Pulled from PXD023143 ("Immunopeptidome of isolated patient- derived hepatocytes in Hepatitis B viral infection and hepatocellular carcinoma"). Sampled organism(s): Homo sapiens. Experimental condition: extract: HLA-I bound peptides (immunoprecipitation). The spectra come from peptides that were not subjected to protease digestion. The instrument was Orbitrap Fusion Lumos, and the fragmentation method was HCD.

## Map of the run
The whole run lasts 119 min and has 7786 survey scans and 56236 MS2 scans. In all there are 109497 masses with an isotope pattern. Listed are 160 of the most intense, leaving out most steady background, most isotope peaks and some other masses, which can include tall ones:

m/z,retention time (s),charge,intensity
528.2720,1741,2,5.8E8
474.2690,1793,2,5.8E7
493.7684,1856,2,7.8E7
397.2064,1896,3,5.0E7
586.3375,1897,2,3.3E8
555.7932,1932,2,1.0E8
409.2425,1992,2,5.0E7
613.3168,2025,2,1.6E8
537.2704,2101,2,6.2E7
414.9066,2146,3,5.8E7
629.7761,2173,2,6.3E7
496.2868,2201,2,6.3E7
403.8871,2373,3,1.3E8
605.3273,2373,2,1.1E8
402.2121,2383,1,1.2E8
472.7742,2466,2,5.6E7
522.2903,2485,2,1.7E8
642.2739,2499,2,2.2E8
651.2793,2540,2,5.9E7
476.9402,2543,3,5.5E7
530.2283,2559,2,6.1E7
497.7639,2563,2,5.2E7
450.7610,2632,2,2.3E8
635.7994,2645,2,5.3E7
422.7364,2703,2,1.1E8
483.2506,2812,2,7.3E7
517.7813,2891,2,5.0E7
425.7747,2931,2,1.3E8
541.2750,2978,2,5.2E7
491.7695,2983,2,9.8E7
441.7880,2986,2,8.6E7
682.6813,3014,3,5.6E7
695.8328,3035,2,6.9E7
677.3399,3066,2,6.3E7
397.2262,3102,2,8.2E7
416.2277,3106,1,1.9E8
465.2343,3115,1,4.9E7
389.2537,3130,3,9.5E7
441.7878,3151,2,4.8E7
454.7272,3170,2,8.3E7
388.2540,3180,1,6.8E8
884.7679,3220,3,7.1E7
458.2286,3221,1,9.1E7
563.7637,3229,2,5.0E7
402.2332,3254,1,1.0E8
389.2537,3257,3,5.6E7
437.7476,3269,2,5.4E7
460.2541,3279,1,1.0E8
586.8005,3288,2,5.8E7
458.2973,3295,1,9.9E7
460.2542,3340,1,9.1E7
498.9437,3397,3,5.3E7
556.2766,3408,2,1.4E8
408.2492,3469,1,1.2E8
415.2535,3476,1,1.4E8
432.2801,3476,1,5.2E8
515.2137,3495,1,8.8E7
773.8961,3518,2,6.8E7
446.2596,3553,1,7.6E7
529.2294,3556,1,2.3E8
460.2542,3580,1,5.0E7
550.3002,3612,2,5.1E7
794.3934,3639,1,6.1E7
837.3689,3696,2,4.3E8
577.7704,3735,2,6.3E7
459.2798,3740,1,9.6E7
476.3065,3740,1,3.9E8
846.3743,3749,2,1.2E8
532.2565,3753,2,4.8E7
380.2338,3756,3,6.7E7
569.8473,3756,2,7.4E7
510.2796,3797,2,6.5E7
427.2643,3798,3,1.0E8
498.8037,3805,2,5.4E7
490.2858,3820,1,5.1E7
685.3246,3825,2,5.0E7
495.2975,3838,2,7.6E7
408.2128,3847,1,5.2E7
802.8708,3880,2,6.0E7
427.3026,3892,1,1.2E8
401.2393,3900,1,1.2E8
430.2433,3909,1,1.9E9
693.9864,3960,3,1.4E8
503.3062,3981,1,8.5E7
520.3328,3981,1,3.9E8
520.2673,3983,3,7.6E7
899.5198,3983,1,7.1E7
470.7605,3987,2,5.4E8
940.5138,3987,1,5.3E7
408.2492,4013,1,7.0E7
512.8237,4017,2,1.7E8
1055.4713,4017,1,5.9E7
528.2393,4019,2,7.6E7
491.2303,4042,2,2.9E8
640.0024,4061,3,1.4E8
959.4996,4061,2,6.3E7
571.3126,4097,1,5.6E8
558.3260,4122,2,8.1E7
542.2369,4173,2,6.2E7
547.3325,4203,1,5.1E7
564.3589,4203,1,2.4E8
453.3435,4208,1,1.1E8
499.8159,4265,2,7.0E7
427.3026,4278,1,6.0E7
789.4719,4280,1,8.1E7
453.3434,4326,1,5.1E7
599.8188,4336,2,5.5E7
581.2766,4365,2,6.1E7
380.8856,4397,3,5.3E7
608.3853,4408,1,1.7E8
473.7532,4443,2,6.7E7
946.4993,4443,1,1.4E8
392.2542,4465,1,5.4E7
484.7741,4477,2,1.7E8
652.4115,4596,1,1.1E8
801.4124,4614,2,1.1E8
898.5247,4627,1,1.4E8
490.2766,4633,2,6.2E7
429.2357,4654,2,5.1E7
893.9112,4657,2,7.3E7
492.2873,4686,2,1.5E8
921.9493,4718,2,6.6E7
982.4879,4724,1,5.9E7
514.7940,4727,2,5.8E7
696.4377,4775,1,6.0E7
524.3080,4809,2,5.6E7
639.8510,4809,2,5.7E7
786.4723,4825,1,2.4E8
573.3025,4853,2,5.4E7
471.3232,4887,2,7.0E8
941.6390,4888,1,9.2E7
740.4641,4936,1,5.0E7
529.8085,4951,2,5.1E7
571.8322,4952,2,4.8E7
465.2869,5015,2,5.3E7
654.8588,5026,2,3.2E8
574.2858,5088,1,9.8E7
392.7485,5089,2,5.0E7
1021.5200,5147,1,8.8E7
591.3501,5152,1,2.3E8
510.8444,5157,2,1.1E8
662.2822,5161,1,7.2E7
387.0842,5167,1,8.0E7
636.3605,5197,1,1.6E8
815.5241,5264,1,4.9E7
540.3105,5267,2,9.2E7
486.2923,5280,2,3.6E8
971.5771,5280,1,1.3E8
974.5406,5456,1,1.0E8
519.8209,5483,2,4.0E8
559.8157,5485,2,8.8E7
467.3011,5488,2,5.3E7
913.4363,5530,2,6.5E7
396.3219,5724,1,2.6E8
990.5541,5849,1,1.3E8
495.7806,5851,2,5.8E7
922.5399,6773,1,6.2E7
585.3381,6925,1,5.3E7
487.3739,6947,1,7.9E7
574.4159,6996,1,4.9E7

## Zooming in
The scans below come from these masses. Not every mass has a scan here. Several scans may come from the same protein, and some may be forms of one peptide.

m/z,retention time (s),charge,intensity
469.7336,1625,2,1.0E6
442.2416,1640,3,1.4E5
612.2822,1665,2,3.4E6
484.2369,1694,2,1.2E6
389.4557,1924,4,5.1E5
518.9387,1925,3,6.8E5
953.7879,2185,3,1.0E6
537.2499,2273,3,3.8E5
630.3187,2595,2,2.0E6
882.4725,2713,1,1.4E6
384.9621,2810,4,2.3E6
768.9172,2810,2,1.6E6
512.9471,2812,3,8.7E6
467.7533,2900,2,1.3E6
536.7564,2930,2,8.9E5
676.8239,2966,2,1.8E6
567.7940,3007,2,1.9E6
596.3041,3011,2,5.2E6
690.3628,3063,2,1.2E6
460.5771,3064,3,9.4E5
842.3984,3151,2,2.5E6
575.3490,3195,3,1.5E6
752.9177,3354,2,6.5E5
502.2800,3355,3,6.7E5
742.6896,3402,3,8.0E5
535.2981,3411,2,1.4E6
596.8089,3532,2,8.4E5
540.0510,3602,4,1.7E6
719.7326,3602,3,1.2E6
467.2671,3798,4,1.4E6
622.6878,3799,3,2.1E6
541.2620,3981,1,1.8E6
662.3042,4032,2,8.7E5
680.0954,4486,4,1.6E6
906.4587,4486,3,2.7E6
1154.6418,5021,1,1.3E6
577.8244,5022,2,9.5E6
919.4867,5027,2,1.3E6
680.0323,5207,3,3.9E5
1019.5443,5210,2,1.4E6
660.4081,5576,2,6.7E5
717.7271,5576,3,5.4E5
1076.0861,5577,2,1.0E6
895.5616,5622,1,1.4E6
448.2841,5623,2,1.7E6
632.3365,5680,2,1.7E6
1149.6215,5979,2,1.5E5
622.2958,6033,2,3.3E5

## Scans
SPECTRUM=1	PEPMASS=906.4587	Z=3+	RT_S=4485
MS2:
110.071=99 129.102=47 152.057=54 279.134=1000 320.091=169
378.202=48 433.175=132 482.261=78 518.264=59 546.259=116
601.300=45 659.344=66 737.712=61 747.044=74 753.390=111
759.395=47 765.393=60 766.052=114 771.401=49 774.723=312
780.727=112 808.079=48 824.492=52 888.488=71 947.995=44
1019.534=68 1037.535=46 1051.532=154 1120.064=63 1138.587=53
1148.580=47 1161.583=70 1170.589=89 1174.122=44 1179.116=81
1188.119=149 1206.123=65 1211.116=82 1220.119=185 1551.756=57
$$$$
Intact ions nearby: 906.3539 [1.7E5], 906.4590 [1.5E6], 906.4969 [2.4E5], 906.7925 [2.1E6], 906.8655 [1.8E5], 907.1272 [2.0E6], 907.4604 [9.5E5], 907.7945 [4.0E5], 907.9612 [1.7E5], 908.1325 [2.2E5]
Likeliest peptide: DGM[+15.9949]LLLKTPEELQAERNFHTVPY [0.90]
Fragment assignments:
- 279.134: y(2)
- 1220.119: b(21)²⁺
- 320.091: b(3)
- 1051.532: b(18)²⁺
- 433.175: b(4)
- 546.259: b(5)
- 110.071: immonium H
- 1170.589: b(20)²⁺
- 1211.116: b(21)-H2O²⁺
- 482.261: b(5)-CH4SO
- 888.488: b(8)
- 1161.583: b(20)-H2O²⁺
- 659.344: b(6)
- 1120.064: b(19)²⁺
- 518.264: a(5)
- 824.492: b(8)-CH4SO
- 378.202: y(3)

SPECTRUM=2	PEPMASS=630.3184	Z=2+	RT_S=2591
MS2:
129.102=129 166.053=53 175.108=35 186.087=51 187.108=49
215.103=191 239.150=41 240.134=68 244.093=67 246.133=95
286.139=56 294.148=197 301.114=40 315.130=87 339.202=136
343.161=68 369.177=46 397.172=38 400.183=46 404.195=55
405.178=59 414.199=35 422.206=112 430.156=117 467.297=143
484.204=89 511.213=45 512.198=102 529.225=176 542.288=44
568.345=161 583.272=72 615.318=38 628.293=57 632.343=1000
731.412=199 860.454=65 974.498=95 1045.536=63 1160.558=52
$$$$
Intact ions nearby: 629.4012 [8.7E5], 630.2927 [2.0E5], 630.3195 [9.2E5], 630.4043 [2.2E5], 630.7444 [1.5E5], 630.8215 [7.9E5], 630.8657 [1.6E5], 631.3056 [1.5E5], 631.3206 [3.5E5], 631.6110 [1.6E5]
Likeliest peptide: VDANEVPIQKM[+15.9949] [0.99]
Fragment assignments:
- 632.343: y(5)
- 731.412: y(6)
- 294.148: y(2)
- 215.103: b(2)
- 529.225: b(5)
- 568.345: y(5)-CH4SO
- 467.297: int PIQK
- 339.202: int PIQ
- 430.156: int DANE
- 422.206: y(3)
- 512.198: b(5)-NH3
- 974.498: y(8)
- 315.130: int ANE
- 343.161: int NEV
- 244.093: int NE
- 860.454: y(7)
- 1045.536: y(9)
- 405.178: y(3)-NH3
- 628.293: b(6)
- 286.139: b(3)
- 404.195: y(3)-H2O
- 166.053: y(1)
- 1160.558: y(10)
- 186.087: int AN
- 187.108: a(2)
- 400.183: b(4)
- 511.213: b(5)-H2O
- 301.114: int DAN
- 615.318: y(5)-NH3
- 414.199: int ANEV

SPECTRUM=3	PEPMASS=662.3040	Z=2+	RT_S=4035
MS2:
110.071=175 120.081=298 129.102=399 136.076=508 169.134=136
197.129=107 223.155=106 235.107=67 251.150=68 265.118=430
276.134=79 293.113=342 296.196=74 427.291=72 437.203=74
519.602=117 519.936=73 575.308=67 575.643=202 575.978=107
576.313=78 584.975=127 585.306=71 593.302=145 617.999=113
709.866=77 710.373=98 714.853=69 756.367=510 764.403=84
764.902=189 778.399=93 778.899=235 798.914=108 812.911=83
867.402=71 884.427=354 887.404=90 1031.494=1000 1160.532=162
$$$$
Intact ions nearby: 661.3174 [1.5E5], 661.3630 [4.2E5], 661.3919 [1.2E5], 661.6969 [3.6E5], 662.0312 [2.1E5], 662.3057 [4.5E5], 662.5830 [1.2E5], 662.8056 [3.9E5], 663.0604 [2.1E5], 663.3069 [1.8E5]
Likeliest peptide: YEFQYRPSFS [0.99]
Fragment assignments:
- 1031.494: y(8)
- 756.367: y(6)
- 136.076: immonium Y
- 265.118: a(2)
- 884.427: y(7)
- 293.113: b(2)
- 120.081: immonium F
- 1160.532: y(9)
- 593.302: y(5)
- 887.404: b(6)
- 276.134: int FQ
- 437.203: y(4)
- 867.402: y(7)-NH3
- 235.107: y(2)-H2O

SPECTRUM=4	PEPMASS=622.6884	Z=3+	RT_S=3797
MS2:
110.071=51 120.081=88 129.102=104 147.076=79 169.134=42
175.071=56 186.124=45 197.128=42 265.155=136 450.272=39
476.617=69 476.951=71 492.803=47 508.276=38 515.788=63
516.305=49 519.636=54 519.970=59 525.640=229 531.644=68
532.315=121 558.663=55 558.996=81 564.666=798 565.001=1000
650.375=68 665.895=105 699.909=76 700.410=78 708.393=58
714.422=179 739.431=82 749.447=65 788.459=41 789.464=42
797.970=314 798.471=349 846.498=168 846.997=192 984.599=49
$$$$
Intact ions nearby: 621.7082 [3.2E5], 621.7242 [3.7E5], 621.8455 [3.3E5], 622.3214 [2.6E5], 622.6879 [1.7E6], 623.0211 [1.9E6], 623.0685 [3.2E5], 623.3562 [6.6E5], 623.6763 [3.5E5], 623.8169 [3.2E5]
Likeliest peptide: SSPPVVDTVHGKVLGKFV [0.99]
Fragment assignments:
- 565.001: y(16)³⁺+i
- 564.666: y(16)³⁺
- 798.471: y(15)²⁺+i
- 797.970: y(15)²⁺
- 846.997: y(16)²⁺+i
- 846.498: y(16)²⁺
- 265.155: y(2)
- 532.315: y(15)³⁺
- 120.081: immonium F
- 147.076: a(2)
- 700.410: y(13)²⁺+i
- 699.909: y(13)²⁺
- 650.375: y(12)²⁺
- 749.447: y(14)²⁺
- 175.071: b(2)
- 110.071: immonium H
- 984.599: y(9)
- 492.803: y(9)²⁺
- 197.128: y(3)²⁺
- 450.272: y(4)
- 508.276: int PPVVD

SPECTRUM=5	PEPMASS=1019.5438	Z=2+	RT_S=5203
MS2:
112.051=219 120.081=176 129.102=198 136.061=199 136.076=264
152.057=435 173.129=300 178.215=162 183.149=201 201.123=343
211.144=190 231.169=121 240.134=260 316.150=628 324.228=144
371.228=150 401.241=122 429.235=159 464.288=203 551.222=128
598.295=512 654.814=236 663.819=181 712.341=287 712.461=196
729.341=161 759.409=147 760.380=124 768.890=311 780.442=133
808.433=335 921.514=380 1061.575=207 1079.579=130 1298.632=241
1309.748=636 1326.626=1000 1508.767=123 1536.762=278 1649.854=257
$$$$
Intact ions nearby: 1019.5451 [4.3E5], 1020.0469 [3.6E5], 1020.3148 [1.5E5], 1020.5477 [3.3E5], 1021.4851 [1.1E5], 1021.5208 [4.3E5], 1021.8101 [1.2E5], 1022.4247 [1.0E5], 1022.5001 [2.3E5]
Likeliest peptide: SLDLQGDPRESQPLLGTVI [0.99]
Fragment assignments:
- 1326.626: b(12)
- 1309.748: y(12)
- 316.150: b(3)
- 598.295: int PRESQ
- 201.123: b(2)
- 768.890: b(14)²⁺
- 173.129: a(2)
- 712.341: b(13)²⁺
- 1536.762: b(14)
- 1649.854: b(15)
- 1298.632: a(12)
- 654.814: b(12)-H2O²⁺
- 183.149: int PL-CO
- 712.461: y(7)
- 211.144: int PL
- 663.819: b(12)²⁺
- 729.341: b(7)
- 429.235: b(4)
- 371.228: y(4)-H2O
- 324.228: int PLL
- 760.380: b(14)-NH3²⁺
- 1508.767: a(14)
- 401.241: a(4)
- 231.169: y(2)

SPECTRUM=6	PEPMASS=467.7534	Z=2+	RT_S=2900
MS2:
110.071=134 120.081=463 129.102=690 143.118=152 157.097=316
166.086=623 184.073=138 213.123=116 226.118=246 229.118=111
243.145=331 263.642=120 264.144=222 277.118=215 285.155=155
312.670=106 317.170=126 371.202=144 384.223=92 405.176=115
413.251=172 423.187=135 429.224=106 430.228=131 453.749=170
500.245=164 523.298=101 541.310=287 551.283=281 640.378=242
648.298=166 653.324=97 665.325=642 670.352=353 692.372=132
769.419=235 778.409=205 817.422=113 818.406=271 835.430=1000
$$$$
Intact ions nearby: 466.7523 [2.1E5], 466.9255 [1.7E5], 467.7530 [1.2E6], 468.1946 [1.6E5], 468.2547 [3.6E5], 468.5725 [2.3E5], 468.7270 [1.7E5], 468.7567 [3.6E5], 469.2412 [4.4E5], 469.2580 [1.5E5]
Likeliest peptide: VGINKQEF [0.99]
Fragment assignments:
- 835.430: y(7)
- 129.102: a(2)
- 665.325: y(5)
- 166.086: y(1)
- 120.081: immonium F
- 243.145: int NK
- 157.097: b(2)
- 551.283: y(4)
- 818.406: y(7)-NH3
- 640.378: b(6)
- 769.419: b(7)
- 277.118: y(2)-H2O
- 778.409: y(6)
- 413.251: int GINK
- 648.298: y(5)-NH3
- 500.245: int NKQE
- 285.155: int GIN
- 371.202: int NKQ
- 423.187: y(3)
- 405.176: y(3)-H2O
- 817.422: y(7)-H2O
- 384.223: b(4)

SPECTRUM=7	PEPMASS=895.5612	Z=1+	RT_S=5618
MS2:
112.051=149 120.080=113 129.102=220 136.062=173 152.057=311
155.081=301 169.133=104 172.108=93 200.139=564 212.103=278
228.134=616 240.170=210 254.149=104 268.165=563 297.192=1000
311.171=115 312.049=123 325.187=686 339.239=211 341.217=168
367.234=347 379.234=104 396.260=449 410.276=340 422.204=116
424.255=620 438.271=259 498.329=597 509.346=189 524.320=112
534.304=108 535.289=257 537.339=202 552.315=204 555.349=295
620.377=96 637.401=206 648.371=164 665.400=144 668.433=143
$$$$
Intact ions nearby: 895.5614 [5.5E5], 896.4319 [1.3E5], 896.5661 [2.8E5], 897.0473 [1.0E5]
Likeliest peptide: NIIGPGIVL [0.99]
Fragment assignments:
- 325.187: int IGPG
- 228.134: b(2)
- 498.329: y(5)
- 200.139: a(2)
- 268.165: int IGP
- 367.234: int PGIV
- 555.349: y(6)
- 212.103: int GPG
- 535.289: b(6)-NH3
- 637.401: a(7)
- 552.315: b(6)
- 341.217: b(3)
- 648.371: b(7)-NH3
- 665.400: b(7)
- 668.433: y(7)
- 524.320: a(6)
- 534.304: b(6)-H2O

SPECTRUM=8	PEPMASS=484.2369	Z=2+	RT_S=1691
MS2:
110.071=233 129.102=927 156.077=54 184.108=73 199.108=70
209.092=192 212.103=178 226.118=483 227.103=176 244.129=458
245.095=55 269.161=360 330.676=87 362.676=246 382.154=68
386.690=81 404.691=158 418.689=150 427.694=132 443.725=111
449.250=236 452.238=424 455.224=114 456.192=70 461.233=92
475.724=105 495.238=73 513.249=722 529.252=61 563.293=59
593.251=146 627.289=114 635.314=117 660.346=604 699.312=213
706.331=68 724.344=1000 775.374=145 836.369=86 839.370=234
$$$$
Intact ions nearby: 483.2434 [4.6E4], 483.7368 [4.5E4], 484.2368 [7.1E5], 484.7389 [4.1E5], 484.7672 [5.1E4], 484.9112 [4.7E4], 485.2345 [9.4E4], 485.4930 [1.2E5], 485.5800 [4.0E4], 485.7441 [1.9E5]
Likeliest peptide: KDPNPM[+15.9949]HI [0.99]
Fragment assignments:
- 724.344: y(6)
- 513.249: y(4)
- 660.346: y(6)-CH4SO
- 226.118: b(2)-H2O
- 244.129: b(2)
- 452.238: p-CH4SO²⁺
- 269.161: y(2)
- 362.676: y(6)²⁺
- 449.250: y(4)-CH4SO
- 839.370: y(7)
- 110.071: immonium H
- 699.312: b(6)
- 212.103: int PN
- 227.103: b(2)-NH3
- 418.689: b(7)²⁺
- 593.251: int PNPM[+15.9949]H
- 775.374: y(7)-CH4SO
- 635.314: b(6)-CH4SO
- 455.224: b(4)
- 627.289: y(5)
- 475.724: p-NH3²⁺
- 330.676: y(6)-CH4SO²⁺
- 836.369: b(7)
- 184.108: int PN-CO
- 495.238: y(4)-H2O
- 456.192: int PNPM[+15.9949]
- 382.154: int PM[+15.9949]H
- 563.293: y(5)-CH4SO
- 245.095: int PM[+15.9949]

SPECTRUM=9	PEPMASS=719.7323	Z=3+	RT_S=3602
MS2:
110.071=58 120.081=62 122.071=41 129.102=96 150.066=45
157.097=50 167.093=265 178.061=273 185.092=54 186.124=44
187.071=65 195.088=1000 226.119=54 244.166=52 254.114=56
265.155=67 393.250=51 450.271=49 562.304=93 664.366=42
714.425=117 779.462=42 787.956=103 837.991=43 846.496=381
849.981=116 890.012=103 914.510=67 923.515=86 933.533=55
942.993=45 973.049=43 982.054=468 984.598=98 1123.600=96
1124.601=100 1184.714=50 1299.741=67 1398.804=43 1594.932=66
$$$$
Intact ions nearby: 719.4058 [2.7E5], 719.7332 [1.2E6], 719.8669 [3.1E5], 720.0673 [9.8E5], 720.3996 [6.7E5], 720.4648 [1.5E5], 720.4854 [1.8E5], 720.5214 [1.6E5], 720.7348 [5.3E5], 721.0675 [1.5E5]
Relative to scan 4, this peptide measures about 291.13 Da heavier. Recurring here: that scan's y(2), y(4), y(9) and y(16)²⁺.
Likeliest peptide: GHPSSPPVVDTVHGKVLGKFV [0.99]
Fragment assignments:
- 195.088: b(2)
- 982.054: y(19)²⁺
- 846.496: y(16)²⁺
- 167.093: a(2)
- 890.012: y(17)²⁺
- 984.598: y(9)
- 1299.741: y(12)
- 265.155: y(2)
- 1594.932: y(15)
- 120.081: immonium F
- 110.071: immonium H
- 933.533: y(18)²⁺
- 185.092: int PS
- 393.250: y(3)
- 157.097: int PS-CO
- 1184.714: y(11)
- 450.271: y(4)
- 186.124: int GK
- 973.049: y(19)-H2O²⁺
- 1398.804: y(13)

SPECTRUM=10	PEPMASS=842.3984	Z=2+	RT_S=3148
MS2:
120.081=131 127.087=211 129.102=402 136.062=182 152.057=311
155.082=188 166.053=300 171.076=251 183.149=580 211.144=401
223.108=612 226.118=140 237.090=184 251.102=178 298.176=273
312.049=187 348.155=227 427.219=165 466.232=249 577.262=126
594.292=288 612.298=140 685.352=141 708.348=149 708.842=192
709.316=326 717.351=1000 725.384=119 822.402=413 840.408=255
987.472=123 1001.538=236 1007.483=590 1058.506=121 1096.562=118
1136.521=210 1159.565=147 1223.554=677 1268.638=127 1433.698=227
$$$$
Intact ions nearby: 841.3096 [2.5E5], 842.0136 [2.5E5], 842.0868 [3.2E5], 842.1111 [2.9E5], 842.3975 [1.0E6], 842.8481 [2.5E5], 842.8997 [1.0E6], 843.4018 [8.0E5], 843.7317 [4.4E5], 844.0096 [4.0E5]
Likeliest peptide: SYPLSEGQLDQKTAM[+15.9949] [0.99]
Fragment assignments:
- 717.351: y(13)²⁺
- 1223.554: y(11)
- 223.108: a(2)
- 1007.483: y(9)
- 183.149: int PL-CO
- 822.402: y(7)
- 211.144: int PL
- 709.316: y(6)
- 166.053: y(1)
- 594.292: y(5)
- 298.176: int PLS
- 466.232: y(4)
- 348.155: b(3)
- 1433.698: y(13)
- 1136.521: y(10)
- 708.842: y(13)-NH3²⁺
- 237.090: y(2)
- 251.102: b(2)
- 427.219: int PLSE
- 708.348: y(13)-H2O²⁺
- 1159.565: y(11)-CH4SO
- 685.352: y(13)-CH4SO²⁺
- 612.298: int PLSEGQ
- 577.262: y(5)-NH3

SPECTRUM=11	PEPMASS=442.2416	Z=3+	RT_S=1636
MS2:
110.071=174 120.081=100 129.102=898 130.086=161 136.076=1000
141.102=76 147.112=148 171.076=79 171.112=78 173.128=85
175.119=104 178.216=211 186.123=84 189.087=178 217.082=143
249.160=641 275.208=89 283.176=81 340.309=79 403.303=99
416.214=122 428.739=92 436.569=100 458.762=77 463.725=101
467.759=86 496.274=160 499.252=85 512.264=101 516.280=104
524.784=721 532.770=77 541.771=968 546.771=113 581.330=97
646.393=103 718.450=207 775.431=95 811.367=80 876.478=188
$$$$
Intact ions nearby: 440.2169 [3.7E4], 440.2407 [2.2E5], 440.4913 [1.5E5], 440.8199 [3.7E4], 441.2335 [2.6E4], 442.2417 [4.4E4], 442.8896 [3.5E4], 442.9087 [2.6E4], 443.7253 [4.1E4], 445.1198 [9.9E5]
Likeliest peptide: YLGGTDDTVKKK [0.99]
Fragment assignments:
- 136.076: immonium Y
- 129.102: y(1)-H2O
- 524.784: y(10)²⁺
- 249.160: a(2)
- 718.450: y(6)
- 189.087: int TD-CO
- 130.086: y(1)-NH3
- 496.274: y(9)²⁺
- 147.112: y(1)
- 217.082: int TD
- 436.569: p-NH3³⁺
- 403.303: y(3)
- 581.330: y(11)²⁺
- 275.208: y(2)
- 467.759: y(8)²⁺
- 171.112: int LG
- 458.762: y(8)-H2O²⁺

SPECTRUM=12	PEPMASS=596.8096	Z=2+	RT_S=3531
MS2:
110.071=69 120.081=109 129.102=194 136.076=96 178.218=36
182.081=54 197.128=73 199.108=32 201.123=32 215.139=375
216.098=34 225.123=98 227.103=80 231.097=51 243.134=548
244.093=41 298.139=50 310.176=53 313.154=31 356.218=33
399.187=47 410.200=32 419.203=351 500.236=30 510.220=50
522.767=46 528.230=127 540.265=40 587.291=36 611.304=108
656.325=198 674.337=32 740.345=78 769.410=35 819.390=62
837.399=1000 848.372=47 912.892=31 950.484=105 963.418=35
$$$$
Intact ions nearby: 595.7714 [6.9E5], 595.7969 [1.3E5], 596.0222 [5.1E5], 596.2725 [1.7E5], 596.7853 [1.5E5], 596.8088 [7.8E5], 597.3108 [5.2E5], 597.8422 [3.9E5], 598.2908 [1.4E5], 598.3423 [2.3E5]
Likeliest peptide: ELIPEATEKY [0.99]
Fragment assignments:
- 837.399: y(7)
- 243.134: b(2)
- 215.139: a(2)
- 419.203: y(7)²⁺
- 656.325: int PEATEK
- 528.230: int PEATE
- 611.304: y(5)
- 950.484: y(8)
- 225.123: b(2)-H2O
- 136.076: immonium Y
- 227.103: int PE
- 740.345: y(6)
- 819.390: y(7)-H2O
- 182.081: y(1)
- 310.176: y(2)
- 231.097: int TE
- 298.139: int PEA
- 399.187: int PEAT
- 540.265: y(4)
- 356.218: b(3)
- 199.108: int PE-CO
- 410.200: y(7)-H2O²⁺

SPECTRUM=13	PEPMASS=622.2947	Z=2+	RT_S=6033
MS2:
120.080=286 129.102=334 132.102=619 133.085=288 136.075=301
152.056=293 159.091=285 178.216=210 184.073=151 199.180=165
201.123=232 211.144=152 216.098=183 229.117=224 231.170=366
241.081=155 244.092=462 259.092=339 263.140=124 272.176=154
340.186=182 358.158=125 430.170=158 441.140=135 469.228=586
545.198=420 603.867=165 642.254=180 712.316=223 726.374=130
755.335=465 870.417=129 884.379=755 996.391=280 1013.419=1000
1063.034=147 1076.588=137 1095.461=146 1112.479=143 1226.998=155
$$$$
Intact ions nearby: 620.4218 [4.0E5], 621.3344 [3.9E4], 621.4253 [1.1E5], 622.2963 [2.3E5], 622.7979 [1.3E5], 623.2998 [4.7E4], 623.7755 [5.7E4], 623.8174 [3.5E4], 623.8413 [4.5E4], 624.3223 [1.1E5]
Likeliest peptide: NEWDPLEEVI [0.99]
Fragment assignments:
- 1013.419: b(8)
- 884.379: b(7)
- 132.102: y(1)
- 469.228: int PLEE
- 755.335: b(6)
- 244.092: b(2)
- 545.198: b(4)
- 231.170: y(2)
- 259.092: int EE
- 159.091: immonium W
- 996.391: b(8)-NH3
- 201.123: int EV-CO
- 229.117: int EV
- 216.098: a(2)
- 340.186: int PLE
- 642.254: b(5)
- 430.170: b(3)
- 241.081: int EE-H2O
- 211.144: int PL
- 1095.461: b(9)-NH3
- 1112.479: b(9)
- 358.158: int EEV

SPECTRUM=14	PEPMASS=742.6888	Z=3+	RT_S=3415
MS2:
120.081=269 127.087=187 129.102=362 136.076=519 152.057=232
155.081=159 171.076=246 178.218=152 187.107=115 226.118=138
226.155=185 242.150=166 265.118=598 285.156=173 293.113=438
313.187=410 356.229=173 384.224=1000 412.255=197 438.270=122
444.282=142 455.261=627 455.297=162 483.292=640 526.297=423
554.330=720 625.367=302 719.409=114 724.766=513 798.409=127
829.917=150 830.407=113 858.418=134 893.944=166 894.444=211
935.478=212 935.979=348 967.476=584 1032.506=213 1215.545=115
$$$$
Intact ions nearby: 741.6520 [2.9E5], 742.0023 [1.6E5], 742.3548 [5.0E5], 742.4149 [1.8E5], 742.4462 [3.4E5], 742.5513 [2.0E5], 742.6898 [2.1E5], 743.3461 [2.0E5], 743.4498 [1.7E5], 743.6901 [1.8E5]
Likeliest peptide: YEFQYRPSFSSDM[+15.9949]KPKTV [0.90]
Fragment assignments:
- 265.118: a(2)
- 967.476: y(16)²⁺
- 136.076: immonium Y
- 293.113: b(2)
- 935.979: y(16)-CH4SO²⁺+i
- 120.081: immonium F
- 935.478: y(16)-CH4SO²⁺
- 894.444: y(15)²⁺+i
- 893.944: y(15)²⁺
- 455.297: int KPKT
- 829.917: y(14)²⁺
- 444.282: y(4)
- 719.409: y(6)

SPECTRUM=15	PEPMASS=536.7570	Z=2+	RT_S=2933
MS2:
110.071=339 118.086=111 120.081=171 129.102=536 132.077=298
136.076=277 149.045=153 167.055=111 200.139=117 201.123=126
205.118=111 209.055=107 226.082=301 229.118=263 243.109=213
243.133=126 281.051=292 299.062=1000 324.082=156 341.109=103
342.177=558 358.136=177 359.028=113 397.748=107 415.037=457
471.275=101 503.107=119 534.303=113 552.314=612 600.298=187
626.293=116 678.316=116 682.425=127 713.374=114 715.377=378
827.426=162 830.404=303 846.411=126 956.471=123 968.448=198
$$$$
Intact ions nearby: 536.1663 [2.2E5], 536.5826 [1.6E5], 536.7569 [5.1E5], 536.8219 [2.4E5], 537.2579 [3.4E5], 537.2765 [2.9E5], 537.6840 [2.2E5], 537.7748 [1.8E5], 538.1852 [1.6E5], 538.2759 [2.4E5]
Likeliest peptide: NQDYPIHSV [0.99]
Fragment assignments:
- 552.314: y(5)
- 342.177: y(3)
- 715.377: y(6)
- 110.071: immonium H
- 830.404: y(7)
- 226.082: b(2)-NH3
- 136.076: immonium Y
- 243.109: b(2)
- 358.136: b(3)
- 534.303: y(5)-H2O
- 205.118: y(2)
- 118.086: y(1)
- 341.109: b(3)-NH3

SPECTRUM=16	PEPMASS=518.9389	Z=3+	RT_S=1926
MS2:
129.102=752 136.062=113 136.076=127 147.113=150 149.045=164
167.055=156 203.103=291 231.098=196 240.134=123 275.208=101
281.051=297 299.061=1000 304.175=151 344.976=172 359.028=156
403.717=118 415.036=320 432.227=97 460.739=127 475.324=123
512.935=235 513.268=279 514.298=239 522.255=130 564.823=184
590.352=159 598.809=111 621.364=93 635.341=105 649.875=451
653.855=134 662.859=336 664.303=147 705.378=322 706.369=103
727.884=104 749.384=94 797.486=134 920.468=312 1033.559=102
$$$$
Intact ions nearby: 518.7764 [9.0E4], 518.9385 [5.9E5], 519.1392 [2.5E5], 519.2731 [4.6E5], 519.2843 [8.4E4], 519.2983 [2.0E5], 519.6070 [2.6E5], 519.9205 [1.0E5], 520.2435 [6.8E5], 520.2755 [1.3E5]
Likeliest peptide: TEKYLGGTDDTVKK [0.99]
Fragment assignments:
- 129.102: y(1)-H2O
- 662.859: y(12)²⁺
- 705.378: y(6)
- 920.468: y(9)
- 203.103: a(2)
- 513.268: p-NH3³⁺
- 512.935: p-H2O³⁺
- 231.098: b(2)
- 590.352: y(5)
- 147.113: y(1)
- 653.855: y(12)-H2O²⁺
- 522.255: b(4)
- 136.076: immonium Y
- 460.739: y(9)²⁺
- 475.324: y(4)
- 403.717: y(7)²⁺
- 598.809: y(11)²⁺
- 635.341: b(5)
- 1033.559: y(10)
- 275.208: y(2)
- 432.227: y(8)²⁺
- 749.384: b(7)

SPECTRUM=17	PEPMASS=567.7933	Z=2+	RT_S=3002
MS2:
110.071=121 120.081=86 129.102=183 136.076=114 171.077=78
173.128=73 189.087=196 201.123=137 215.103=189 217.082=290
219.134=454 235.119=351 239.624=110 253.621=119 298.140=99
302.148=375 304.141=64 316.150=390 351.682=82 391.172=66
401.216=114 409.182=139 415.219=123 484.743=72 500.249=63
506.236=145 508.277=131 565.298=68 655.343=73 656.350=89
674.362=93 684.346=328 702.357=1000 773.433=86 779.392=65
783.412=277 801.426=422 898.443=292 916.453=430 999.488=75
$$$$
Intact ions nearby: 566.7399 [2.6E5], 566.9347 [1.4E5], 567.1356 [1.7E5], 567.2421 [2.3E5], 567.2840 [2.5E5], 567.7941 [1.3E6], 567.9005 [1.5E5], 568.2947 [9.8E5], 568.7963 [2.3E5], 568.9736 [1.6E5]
Likeliest peptide: HPSSPPVVDTV [0.99]
Fragment assignments:
- 702.357: b(7)
- 219.134: y(2)
- 916.453: b(9)
- 801.426: b(8)
- 316.150: y(3)-H2O
- 302.148: b(6)²⁺
- 235.119: b(2)
- 684.346: b(7)-H2O
- 898.443: b(9)-H2O
- 217.082: int DT
- 783.412: b(8)-H2O
- 189.087: int DT-CO
- 215.103: int VD
- 506.236: b(5)
- 409.182: b(4)
- 201.123: y(2)-H2O
- 508.277: int PPVVD
- 415.219: y(4)-H2O
- 110.071: immonium H
- 253.621: b(5)²⁺
- 401.216: b(8)²⁺
- 674.362: a(7)
- 773.433: a(8)
- 351.682: b(7)²⁺
- 999.488: b(10)-H2O
- 565.298: int PSSPPV
- 391.172: b(4)-H2O
- 304.141: b(3)-H2O
- 500.249: b(10)-H2O²⁺

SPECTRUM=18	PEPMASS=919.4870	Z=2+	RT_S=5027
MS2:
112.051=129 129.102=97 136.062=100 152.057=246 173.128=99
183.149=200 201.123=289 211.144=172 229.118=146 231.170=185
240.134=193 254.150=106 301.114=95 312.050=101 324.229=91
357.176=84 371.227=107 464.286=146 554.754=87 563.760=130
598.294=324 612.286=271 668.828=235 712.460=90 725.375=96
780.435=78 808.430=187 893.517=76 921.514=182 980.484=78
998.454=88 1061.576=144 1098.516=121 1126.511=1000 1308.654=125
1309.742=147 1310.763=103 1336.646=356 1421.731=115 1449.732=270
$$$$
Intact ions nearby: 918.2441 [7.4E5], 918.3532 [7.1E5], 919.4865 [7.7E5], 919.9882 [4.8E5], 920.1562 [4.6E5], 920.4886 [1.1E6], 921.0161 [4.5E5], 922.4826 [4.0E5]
Compared with scan 5, the neutral mass is about 200.11 Da lighter. Shared peaks include that scan's y(2), y(7) and y(12). Shifted by that mass, divided by the ion's charge: scan 5's b(4) to 229.118 (b(2) here), b(12) to 1126.511 (b(10) here), b(12)²⁺ to 563.760 (b(10)²⁺ here), b(13)²⁺ to 612.286 (b(11)²⁺ here), b(14) to 1336.646 (b(12) here).
Likeliest peptide: DLQGDPRESQPLLGTVI [0.99]
Fragment assignments:
- 1126.511: b(10)
- 1336.646: b(12)
- 598.294: int PRESQ
- 201.123: a(2)
- 612.286: b(11)²⁺
- 1449.732: b(13)
- 668.828: b(12)²⁺
- 183.149: int PL-CO
- 231.170: y(2)
- 211.144: int PL
- 1309.742: y(12)
- 229.118: b(2)
- 563.760: b(10)²⁺
- 1308.654: a(12)
- 1098.516: a(10)
- 1421.731: a(13)
- 371.227: y(4)-H2O
- 725.375: b(13)²⁺
- 301.114: int QGD
- 324.229: int PLL
- 712.460: y(7)
- 998.454: b(9)
- 554.754: b(10)-H2O²⁺
- 357.176: b(3)

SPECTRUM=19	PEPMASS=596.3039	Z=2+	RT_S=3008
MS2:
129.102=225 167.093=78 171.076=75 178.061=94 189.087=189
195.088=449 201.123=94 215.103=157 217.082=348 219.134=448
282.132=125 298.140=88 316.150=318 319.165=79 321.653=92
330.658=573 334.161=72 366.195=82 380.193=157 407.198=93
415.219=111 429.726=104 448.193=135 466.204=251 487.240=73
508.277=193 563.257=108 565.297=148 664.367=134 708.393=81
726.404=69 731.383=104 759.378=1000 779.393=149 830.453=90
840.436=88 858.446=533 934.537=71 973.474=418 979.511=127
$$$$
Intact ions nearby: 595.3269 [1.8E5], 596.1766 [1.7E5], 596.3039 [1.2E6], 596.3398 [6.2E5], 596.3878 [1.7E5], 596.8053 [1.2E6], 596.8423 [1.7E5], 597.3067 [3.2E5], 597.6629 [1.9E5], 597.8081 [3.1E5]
Relative to scan 17, the neutral mass is about 57.02 Da heavier. The peaks in common include scan 17's y(2). Shifted by that mass, divided by the ion's charge: scan 17's b(4) to 466.204 (b(5) here), b(5) to 563.257 (b(6) here), b(5)²⁺ to 282.132 (b(6)²⁺ here), b(6)²⁺ to 330.658 (b(7)²⁺ here), b(7) to 759.378 (b(8) here).
Likeliest peptide: GHPSSPPVVDTV [0.99]
Fragment assignments:
- 759.378: b(8)
- 330.658: b(7)²⁺
- 858.446: b(9)
- 195.088: b(2)
- 219.134: y(2)
- 973.474: b(10)
- 217.082: int DT
- 316.150: y(3)-H2O
- 466.204: b(5)
- 508.277: int PPVVD
- 189.087: int DT-CO
- 215.103: int VD
- 380.193: b(8)²⁺
- 565.297: int PSSPPV
- 448.193: b(5)-H2O
- 979.511: y(10)-H2O
- 282.132: b(6)²⁺
- 415.219: y(4)-H2O
- 563.257: b(6)
- 429.726: b(9)²⁺
- 731.383: a(8)
- 201.123: y(2)-H2O
- 321.653: b(7)-H2O²⁺
- 830.453: a(9)
- 840.436: b(9)-H2O
- 708.393: y(7)-H2O
- 167.093: a(2)
- 487.240: b(10)²⁺
- 334.161: y(3)
- 726.404: y(7)

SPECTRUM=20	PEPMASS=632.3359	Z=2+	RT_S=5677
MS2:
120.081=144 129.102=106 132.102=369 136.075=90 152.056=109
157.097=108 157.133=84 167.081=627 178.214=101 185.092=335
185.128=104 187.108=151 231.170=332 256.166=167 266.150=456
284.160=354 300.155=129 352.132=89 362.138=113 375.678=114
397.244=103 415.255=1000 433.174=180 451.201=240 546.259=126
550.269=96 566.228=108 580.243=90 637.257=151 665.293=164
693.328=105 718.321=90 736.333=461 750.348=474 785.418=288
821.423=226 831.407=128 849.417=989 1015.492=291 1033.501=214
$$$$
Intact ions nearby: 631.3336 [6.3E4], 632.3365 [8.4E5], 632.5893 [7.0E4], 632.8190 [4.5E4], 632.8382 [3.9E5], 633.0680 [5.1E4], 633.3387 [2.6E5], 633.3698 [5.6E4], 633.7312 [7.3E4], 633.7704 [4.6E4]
Likeliest peptide: IADVM[+15.9949]FGVPSVI [0.99]
Fragment assignments:
- 415.255: y(4)
- 849.417: b(8)
- 167.081: int PS-H2O
- 750.348: b(7)
- 266.150: int VPS-H2O
- 132.102: y(1)
- 284.160: int VPS
- 185.092: int PS
- 231.170: y(2)
- 1015.492: b(10)-H2O
- 785.418: b(8)-CH4SO
- 451.201: int VM[+15.9949]FG
- 821.423: a(8)
- 1033.501: b(10)
- 433.174: int ADVM[+15.9949]
- 187.108: int SV
- 120.081: immonium F
- 300.155: b(3)
- 831.407: b(8)-H2O
- 546.259: b(5)
- 362.138: int DVM[+15.9949]
- 157.097: int GV
- 129.102: int GV-CO
- 693.328: b(6)
- 185.128: b(2)
- 397.244: y(4)-H2O
- 352.132: int M[+15.9949]FG
- 157.133: a(2)

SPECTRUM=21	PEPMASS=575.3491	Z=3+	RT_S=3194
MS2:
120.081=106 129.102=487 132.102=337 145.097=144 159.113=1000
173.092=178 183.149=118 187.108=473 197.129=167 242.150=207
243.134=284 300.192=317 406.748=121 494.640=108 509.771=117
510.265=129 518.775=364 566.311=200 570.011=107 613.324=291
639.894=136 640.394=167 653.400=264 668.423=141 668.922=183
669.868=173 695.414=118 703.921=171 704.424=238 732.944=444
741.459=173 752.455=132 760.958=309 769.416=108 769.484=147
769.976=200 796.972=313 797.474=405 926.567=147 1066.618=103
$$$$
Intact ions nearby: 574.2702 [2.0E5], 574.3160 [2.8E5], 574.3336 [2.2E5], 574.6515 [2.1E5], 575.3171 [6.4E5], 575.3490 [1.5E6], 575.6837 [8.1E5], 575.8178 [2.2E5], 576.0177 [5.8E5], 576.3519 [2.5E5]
Likeliest peptide: SVLVKKGDVKPLAEQI [0.90]
Fragment assignments:
- 159.113: a(2)
- 187.108: b(2)
- 732.944: b(14)²⁺
- 797.474: b(15)²⁺+i
- 132.102: y(1)
- 300.192: b(3)
- 796.972: b(15)²⁺
- 760.958: y(14)-NH3²⁺
- 243.134: y(2)-NH3
- 704.424: y(13)-H2O²⁺+i
- 242.150: y(2)-H2O
- 668.922: b(13)²⁺+i
- 703.921: y(13)-H2O²⁺
- 926.567: b(9)
- 668.423: b(13)²⁺

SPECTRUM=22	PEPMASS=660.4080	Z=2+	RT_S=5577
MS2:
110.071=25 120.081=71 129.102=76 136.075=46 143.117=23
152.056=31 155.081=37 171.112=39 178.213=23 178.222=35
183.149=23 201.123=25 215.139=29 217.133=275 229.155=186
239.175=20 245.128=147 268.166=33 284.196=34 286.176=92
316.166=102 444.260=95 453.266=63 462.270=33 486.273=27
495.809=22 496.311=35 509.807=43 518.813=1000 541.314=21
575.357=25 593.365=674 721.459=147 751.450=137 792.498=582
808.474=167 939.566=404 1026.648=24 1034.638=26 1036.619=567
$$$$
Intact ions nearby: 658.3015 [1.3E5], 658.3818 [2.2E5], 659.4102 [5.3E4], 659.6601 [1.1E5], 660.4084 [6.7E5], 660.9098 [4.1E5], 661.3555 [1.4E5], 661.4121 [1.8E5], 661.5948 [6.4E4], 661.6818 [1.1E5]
Likeliest peptide: LGIPFAKPPLGPL [0.99]
Fragment assignments:
- 518.813: y(10)²⁺
- 593.365: y(6)
- 792.498: y(8)
- 1036.619: y(10)
- 939.566: y(9)
- 217.133: int PF-CO
- 229.155: y(2)
- 245.128: int PF
- 721.459: y(7)
- 316.166: int PFA
- 444.260: int PFAK
- 286.176: y(3)
- 120.081: immonium F
- 171.112: b(2)
- 155.081: int GP
- 496.311: y(5)
- 284.196: b(3)
- 268.166: y(3)-H2O
- 462.270: int PPLGP
- 1034.638: b(10)
- 575.357: y(11)²⁺
- 143.117: a(2)
- 541.314: int PFAKP

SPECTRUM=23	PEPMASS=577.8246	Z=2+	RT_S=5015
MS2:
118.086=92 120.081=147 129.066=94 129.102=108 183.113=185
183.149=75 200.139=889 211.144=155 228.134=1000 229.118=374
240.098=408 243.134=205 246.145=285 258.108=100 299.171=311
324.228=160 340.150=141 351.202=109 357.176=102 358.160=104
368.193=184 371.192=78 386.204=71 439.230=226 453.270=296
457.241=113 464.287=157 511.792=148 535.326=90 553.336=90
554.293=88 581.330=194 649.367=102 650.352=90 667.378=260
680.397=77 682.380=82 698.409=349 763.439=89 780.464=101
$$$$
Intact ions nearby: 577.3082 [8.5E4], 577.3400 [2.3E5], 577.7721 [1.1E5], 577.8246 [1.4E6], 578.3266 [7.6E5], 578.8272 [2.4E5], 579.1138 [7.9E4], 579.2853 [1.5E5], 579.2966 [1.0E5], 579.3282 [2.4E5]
Likeliest peptide: NLASAPLLEQV [0.99]
Fragment assignments:
- 228.134: b(2)
- 200.139: a(2)
- 240.098: int EQ-H2O
- 229.118: y(2)-NH3
- 698.409: y(6)
- 299.171: b(3)
- 453.270: int PLLE
- 246.145: y(2)
- 667.378: b(7)
- 439.230: b(5)-H2O
- 243.134: int LE
- 581.330: int PLLEQ
- 368.193: b(4)-H2O
- 324.228: int PLL
- 211.144: int PL
- 457.241: b(5)
- 358.160: y(3)-NH3
- 649.367: b(7)-H2O
- 357.176: y(3)-H2O
- 780.464: b(8)
- 258.108: int EQ
- 118.086: y(1)
- 650.352: b(7)-NH3
- 763.439: b(8)-NH3
- 554.293: b(6)
- 371.192: int LEQ
- 680.397: y(6)-H2O
- 183.149: int PL-CO
- 386.204: b(4)

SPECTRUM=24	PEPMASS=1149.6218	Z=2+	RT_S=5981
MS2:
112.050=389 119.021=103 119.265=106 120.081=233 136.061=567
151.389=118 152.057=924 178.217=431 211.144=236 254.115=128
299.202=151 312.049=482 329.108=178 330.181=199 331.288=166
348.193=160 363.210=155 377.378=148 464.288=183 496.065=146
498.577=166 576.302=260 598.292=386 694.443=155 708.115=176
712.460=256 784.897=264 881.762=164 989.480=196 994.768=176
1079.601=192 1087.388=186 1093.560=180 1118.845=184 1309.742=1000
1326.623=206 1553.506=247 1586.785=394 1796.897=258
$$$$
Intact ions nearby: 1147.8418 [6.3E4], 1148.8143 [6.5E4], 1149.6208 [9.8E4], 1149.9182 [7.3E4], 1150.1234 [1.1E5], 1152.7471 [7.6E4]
Relative to scan 5, this peptide measures about 260.16 Da heavier. The peaks in common include scan 5's y(7) and y(12). Shifted by that mass: scan 5's b(3) to 576.302 (b(5) here), b(7) to 989.480 (b(9) here), b(12) to 1586.785 (b(14) here), b(14) to 1796.897 (b(16) here).
Likeliest peptide: FLSLDLQGDPRESQPLLGTVI [0.90]
Fragment assignments:
- 1309.742: y(12)
- 1586.785: b(14)
- 598.292: int PRESQ
- 784.897: b(14)-H2O²⁺
- 576.302: b(5)
- 1796.897: b(16)
- 712.460: y(7)
- 120.081: immonium F
- 330.181: b(3)-H2O
- 989.480: b(9)
- 348.193: b(3)
- 694.443: y(7)-H2O

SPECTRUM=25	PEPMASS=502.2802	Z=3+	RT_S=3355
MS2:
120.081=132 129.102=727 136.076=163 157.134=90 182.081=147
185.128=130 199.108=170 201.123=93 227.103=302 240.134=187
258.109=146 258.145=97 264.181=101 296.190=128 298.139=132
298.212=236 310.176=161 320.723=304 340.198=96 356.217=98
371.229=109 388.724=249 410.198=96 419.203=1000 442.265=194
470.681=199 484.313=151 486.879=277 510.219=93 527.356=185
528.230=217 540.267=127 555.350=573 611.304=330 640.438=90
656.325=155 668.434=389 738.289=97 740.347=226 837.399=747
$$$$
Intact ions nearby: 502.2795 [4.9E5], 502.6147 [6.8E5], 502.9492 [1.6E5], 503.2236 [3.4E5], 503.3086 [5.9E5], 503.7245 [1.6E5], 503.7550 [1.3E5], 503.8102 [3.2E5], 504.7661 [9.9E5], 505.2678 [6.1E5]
Relative to scan 12, this peptide measures about 312.21 Da heavier. Recurring here: scan 12's y(1), y(2), y(4), y(5), y(6), y(7) and y(7)²⁺. Shifted by that mass: that scan's b(2) to 555.350 (b(5) here), b(3) to 668.434 (b(6) here).
Likeliest peptide: IAKELIPEATEKY [0.99]
Fragment assignments:
- 419.203: y(7)²⁺
- 837.399: y(7)
- 555.350: b(5)
- 668.434: b(6)
- 611.304: y(5)
- 227.103: int PE
- 740.347: y(6)
- 528.230: int PEATE
- 442.265: b(4)
- 240.134: int KE-H2O
- 527.356: a(5)
- 199.108: int PE-CO
- 136.076: immonium Y
- 310.176: y(2)
- 656.325: int PEATEK
- 484.313: int KELI
- 182.081: y(1)
- 298.139: int PEA
- 185.128: b(2)
- 540.267: y(4)
- 371.229: int KEL
- 356.217: int ELI
- 258.145: int KE
- 410.198: y(7)-H2O²⁺
- 640.438: a(6)
- 157.134: a(2)

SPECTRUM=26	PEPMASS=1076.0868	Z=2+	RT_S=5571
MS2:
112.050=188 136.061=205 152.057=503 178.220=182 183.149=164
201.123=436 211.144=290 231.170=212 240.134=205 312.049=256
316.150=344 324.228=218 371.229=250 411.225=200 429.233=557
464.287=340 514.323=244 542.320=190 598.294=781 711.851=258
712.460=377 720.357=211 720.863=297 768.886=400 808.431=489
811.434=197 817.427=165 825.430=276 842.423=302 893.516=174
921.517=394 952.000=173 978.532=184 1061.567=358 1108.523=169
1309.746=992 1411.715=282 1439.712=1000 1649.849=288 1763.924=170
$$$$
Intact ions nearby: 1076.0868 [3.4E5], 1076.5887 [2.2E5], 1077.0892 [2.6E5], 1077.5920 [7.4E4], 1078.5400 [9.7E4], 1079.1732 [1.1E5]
Relative to scan 5, this peptide measures about 113.09 Da heavier. Shared peaks include scan 5's y(2), y(7) and y(12). Moved by the same mass, divided by the ion's charge: scan 5's b(3) to 429.233 (b(4) here), b(4) to 542.320 (b(5) here), b(7) to 842.423 (b(8) here), b(12) to 1439.712 (b(13) here), b(12)²⁺ to 720.357 (b(13)²⁺ here).
Likeliest peptide: LSLDLQGDPRESQPLLGTVI [0.90]
Fragment assignments:
- 1439.712: b(13)
- 1309.746: y(12)
- 598.294: int PRESQ
- 429.233: b(4)
- 201.123: b(2)
- 768.886: b(14)²⁺
- 712.460: y(7)
- 316.150: int SLD
- 842.423: b(8)
- 720.863: b(13)²⁺+i
- 211.144: int PL
- 1649.849: b(15)
- 1411.715: a(13)
- 825.430: b(15)²⁺
- 711.851: b(13)-NH3²⁺
- 371.229: y(4)-H2O
- 514.323: a(5)
- 324.228: int PLL
- 231.170: y(2)
- 720.357: b(13)²⁺
- 411.225: b(4)-H2O
- 542.320: b(5)
- 952.000: b(18)-H2O²⁺
- 183.149: int PL-CO

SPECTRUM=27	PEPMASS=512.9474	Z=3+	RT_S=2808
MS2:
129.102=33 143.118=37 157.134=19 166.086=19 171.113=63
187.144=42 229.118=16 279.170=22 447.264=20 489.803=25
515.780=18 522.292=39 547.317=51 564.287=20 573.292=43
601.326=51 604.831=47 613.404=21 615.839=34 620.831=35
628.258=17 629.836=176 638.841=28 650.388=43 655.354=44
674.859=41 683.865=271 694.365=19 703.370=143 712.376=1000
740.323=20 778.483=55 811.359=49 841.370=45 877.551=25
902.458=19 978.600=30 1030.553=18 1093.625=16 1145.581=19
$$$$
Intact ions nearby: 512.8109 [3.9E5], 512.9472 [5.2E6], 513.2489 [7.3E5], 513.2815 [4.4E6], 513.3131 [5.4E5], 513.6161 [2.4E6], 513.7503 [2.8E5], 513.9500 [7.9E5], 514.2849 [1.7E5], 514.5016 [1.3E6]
Likeliest peptide: LGGTDDTVKKKDLF [0.99]
Fragment assignments:
- 712.376: y(13)²⁺
- 683.865: y(12)²⁺
- 629.836: b(12)²⁺
- 703.370: y(13)-H2O²⁺
- 171.113: b(2)
- 778.483: y(6)
- 547.317: y(9)²⁺
- 604.831: y(10)²⁺
- 655.354: y(11)²⁺
- 650.388: y(5)
- 674.859: y(12)-H2O²⁺
- 522.292: y(4)
- 143.118: a(2)
- 620.831: b(12)-H2O²⁺
- 978.600: y(8)
- 877.551: y(7)
- 489.803: y(8)²⁺
- 279.170: y(2)
- 166.086: y(1)
- 229.118: int DL
- 1093.625: y(9)

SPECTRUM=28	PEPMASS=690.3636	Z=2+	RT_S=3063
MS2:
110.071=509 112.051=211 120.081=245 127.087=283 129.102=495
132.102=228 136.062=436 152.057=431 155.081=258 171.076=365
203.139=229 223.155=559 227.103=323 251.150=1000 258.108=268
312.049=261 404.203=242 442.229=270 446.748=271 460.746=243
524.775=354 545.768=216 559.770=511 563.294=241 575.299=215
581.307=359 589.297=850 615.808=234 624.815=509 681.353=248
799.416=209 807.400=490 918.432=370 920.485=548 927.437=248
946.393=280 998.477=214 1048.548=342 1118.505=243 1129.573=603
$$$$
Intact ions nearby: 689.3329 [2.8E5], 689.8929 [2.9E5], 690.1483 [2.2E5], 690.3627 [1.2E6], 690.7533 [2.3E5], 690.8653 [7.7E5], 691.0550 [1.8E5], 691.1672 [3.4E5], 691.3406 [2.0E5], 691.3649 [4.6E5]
Likeliest peptide: HLSKDPEIQEAL [0.99]
Fragment assignments:
- 251.150: b(2)
- 589.297: b(10)²⁺
- 1129.573: y(10)
- 223.155: a(2)
- 920.485: b(8)
- 110.071: immonium H
- 624.815: b(11)²⁺
- 807.400: b(7)
- 581.307: b(5)
- 524.775: b(9)²⁺
- 1048.548: b(9)
- 227.103: int PE
- 442.229: y(4)-H2O
- 258.108: int QE
- 681.353: p-H2O²⁺
- 460.746: b(8)²⁺
- 404.203: b(7)²⁺
- 563.294: b(5)-H2O
- 615.808: b(11)-H2O²⁺
- 203.139: y(2)
- 132.102: y(1)
- 799.416: y(7)

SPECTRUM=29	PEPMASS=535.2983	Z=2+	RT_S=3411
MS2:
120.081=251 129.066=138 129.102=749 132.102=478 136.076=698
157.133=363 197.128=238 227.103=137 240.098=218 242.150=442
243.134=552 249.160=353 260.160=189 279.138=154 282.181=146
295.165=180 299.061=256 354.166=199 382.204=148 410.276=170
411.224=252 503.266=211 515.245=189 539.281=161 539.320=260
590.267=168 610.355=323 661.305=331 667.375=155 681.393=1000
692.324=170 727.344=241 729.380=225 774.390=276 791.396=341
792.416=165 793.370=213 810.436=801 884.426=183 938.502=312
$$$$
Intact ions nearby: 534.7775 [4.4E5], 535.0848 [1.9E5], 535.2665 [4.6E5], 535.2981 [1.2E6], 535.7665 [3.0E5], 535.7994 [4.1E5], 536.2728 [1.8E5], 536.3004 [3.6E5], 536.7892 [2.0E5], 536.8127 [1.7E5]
Likeliest peptide: GDVKPLAEQI [0.90]
Fragment assignments:
- 681.393: b(7)
- 810.436: b(8)
- 243.134: y(2)-NH3
- 132.102: y(1)
- 242.150: y(2)-H2O
- 610.355: b(6)
- 938.502: b(9)
- 411.224: int PLAE
- 260.160: y(2)
- 410.276: int KPLA
- 539.281: int PLAEQ
- 382.204: b(4)-H2O
- 282.181: int PLA

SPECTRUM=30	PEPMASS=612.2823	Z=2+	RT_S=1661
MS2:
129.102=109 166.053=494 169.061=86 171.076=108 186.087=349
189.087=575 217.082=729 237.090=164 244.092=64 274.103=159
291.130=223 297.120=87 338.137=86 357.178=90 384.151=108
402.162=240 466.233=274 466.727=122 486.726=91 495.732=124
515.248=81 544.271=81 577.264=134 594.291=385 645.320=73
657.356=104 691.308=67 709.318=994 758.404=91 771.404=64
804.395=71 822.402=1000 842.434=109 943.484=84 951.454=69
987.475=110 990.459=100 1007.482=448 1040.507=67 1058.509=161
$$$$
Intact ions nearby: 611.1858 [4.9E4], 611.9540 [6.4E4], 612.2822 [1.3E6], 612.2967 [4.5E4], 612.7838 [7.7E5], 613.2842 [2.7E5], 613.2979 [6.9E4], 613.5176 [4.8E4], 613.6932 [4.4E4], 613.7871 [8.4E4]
Against scan 10, the neutral mass is about 460.23 Da lighter. Shared peaks include that scan's y(1), y(2), y(4), y(5), y(6), y(7) and y(9).
Likeliest peptide: SEGQLDQKTAM[+15.9949] [0.99]
Fragment assignments:
- 822.402: y(7)
- 709.318: y(6)
- 217.082: b(2)
- 189.087: a(2)
- 166.053: y(1)
- 1007.482: y(9)
- 594.291: y(5)
- 186.087: int GQ
- 466.233: y(4)
- 402.162: b(4)
- 237.090: y(2)
- 1058.509: b(10)
- 274.103: b(3)
- 577.264: y(5)-NH3
- 495.732: y(9)-NH3²⁺
- 466.727: y(8)-H2O²⁺
- 987.475: b(9)
- 384.151: b(4)-H2O
- 990.459: y(9)-NH3
- 758.404: y(7)-CH4SO
- 357.178: int QLD
- 338.137: y(3)
- 943.484: y(9)-CH4SO
- 515.248: b(5)
- 645.320: y(6)-CH4SO
- 804.395: y(7)-H2O
- 691.308: y(6)-H2O
- 1040.507: b(10)-H2O
- 244.092: int DQ

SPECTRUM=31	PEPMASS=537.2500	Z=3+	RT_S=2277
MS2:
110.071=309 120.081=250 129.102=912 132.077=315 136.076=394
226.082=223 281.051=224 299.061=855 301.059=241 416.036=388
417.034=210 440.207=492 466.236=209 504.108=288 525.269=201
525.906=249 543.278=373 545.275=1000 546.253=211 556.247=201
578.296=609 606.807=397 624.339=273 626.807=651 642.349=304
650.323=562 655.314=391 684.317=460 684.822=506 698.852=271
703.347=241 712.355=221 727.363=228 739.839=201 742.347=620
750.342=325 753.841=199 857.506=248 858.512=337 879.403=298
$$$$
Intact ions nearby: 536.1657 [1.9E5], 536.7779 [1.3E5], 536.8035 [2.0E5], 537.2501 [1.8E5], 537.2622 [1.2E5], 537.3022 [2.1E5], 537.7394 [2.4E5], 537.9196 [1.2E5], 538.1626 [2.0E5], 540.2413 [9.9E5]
Compared with scan 15, the neutral mass is about 537.23 Da heavier. Shifted by that mass: that scan's y(1) to 655.314 (y(5) here), y(2) to 742.347 (y(6) here), y(3) to 879.403 (y(7) here).
Likeliest peptide: NQDYPIHSVEDRH [0.99]
Fragment assignments:
- 545.275: y(9)²⁺
- 626.807: y(10)²⁺
- 742.347: y(6)
- 684.822: y(11)²⁺+i
- 440.207: y(7)²⁺
- 684.317: y(11)²⁺
- 136.076: immonium Y
- 655.314: y(5)
- 110.071: immonium H
- 879.403: y(7)
- 226.082: b(2)-NH3
- 556.247: y(4)
- 739.839: y(12)-NH3²⁺

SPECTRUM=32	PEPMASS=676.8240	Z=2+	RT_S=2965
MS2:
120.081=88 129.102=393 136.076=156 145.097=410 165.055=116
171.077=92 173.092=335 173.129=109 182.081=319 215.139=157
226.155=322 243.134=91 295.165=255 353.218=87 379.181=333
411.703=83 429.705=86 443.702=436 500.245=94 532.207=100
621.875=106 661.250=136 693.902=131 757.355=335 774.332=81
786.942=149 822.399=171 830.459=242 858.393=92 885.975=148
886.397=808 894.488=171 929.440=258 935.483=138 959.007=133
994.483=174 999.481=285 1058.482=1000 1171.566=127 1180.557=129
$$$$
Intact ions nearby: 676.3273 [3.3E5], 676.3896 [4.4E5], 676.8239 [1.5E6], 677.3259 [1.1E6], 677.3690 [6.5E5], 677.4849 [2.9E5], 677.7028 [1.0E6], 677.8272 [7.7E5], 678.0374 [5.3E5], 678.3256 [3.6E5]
Likeliest peptide: TAPKPTM[+15.9949]ADELY [0.90]
Fragment assignments:
- 1058.482: b(10)
- 145.097: a(2)
- 173.092: b(2)
- 182.081: y(1)
- 929.440: b(9)
- 295.165: y(2)
- 994.483: b(10)-CH4SO
- 136.076: immonium Y
- 661.250: int PTM[+15.9949]ADE
- 1180.557: y(10)
- 1171.566: b(11)
- 532.207: int PTM[+15.9949]AD

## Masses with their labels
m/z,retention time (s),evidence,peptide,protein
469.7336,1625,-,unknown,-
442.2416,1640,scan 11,YLGGTDDTVKKK,CES1
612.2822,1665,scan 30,SEGQLDQKTAM[+15.9949],CES1
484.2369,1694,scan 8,KDPNPM[+15.9949]HI,GATM
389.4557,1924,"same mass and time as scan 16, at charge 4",TEKYLGGTDDTVKK,CES1
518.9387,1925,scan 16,TEKYLGGTDDTVKK,CES1
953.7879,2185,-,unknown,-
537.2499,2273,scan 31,NQDYPIHSVEDRH,GATM
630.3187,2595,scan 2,VDANEVPIQKM[+15.9949],GATM
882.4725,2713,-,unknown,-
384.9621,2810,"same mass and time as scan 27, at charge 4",LGGTDDTVKKKDLF,CES1
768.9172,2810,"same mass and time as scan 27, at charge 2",LGGTDDTVKKKDLF,CES1
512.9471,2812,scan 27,LGGTDDTVKKKDLF,CES1
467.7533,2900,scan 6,VGINKQEF,CES1
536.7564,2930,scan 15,NQDYPIHSV,GATM
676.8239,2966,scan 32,TAPKPTM[+15.9949]ADELY,GATM
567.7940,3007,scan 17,HPSSPPVVDTV,CES1
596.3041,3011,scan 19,GHPSSPPVVDTV,CES1
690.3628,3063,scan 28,HLSKDPEIQEAL,CYP27A1
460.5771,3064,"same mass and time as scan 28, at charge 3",HLSKDPEIQEAL,CYP27A1
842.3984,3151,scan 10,SYPLSEGQLDQKTAM[+15.9949],CES1
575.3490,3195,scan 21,SVLVKKGDVKPLAEQI,CES1
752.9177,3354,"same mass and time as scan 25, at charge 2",IAKELIPEATEKY,CES1
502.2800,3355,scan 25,IAKELIPEATEKY,CES1
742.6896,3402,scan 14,YEFQYRPSFSSDM[+15.9949]KPKTV,CES1
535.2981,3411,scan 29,GDVKPLAEQI,CES1
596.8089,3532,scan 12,ELIPEATEKY,CES1
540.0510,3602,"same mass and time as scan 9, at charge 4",GHPSSPPVVDTVHGKVLGKFV,CES1
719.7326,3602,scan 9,GHPSSPPVVDTVHGKVLGKFV,CES1
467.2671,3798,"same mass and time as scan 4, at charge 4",SSPPVVDTVHGKVLGKFV,CES1
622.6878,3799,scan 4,SSPPVVDTVHGKVLGKFV,CES1
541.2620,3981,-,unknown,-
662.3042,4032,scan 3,YEFQYRPSFS,CES1
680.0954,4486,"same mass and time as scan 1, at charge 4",DGM[+15.9949]LLLKTPEELQAERNFHTVPY,CES1
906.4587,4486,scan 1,DGM[+15.9949]LLLKTPEELQAERNFHTVPY,CES1
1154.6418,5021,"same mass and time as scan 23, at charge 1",NLASAPLLEQV,CYP27A1
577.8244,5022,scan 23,NLASAPLLEQV,CYP27A1
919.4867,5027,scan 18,DLQGDPRESQPLLGTVI,CES1
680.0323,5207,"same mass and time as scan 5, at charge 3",SLDLQGDPRESQPLLGTVI,CES1
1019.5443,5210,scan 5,SLDLQGDPRESQPLLGTVI,CES1
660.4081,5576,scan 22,LGIPFAKPPLGPL,CES1 (or a close relative)
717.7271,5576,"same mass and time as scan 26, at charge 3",LSLDLQGDPRESQPLLGTVI,CES1
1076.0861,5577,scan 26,LSLDLQGDPRESQPLLGTVI,CES1
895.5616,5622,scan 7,NIIGPGIVL,GATM
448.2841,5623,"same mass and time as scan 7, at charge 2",NIIGPGIVL,GATM
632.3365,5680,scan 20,IADVM[+15.9949]FGVPSVI,CES1
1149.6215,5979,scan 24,FLSLDLQGDPRESQPLLGTVI,CES1
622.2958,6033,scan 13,NEWDPLEEVI,GATM

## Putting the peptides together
- Scans 1, 3, 4, 5, 6, 9, 10, 11, 12, 14, 16, 17, 18, 19, 20, 21, 22, 24, 25, 26, 27, 29 and 30: 23 peptides of Liver carboxylesterase 1 (CES1, P23141). These scans cover residues 18-38, 51-63, 253-268, 303-346, 348-355, 365-379, 391-417, 421-432 and 447-464 of its 567 residues. 1 of the peptides could also come from a close relative.
- Scans 2, 7, 8, 13, 15, 31 and 32: 7 peptides of Glycine amidinotransferase, mitochondrial (GATM, P50440). These scans cover residues 70-79, 212-236, 297-304, 309-317 and 372-382 of its 423 residues.
- Scans 23 and 28: 2 peptides of Sterol 26-hydroxylase, mitochondrial (CYP27A1, Q02318). These scans cover residues 107-117 and 350-361 of its 531 residues.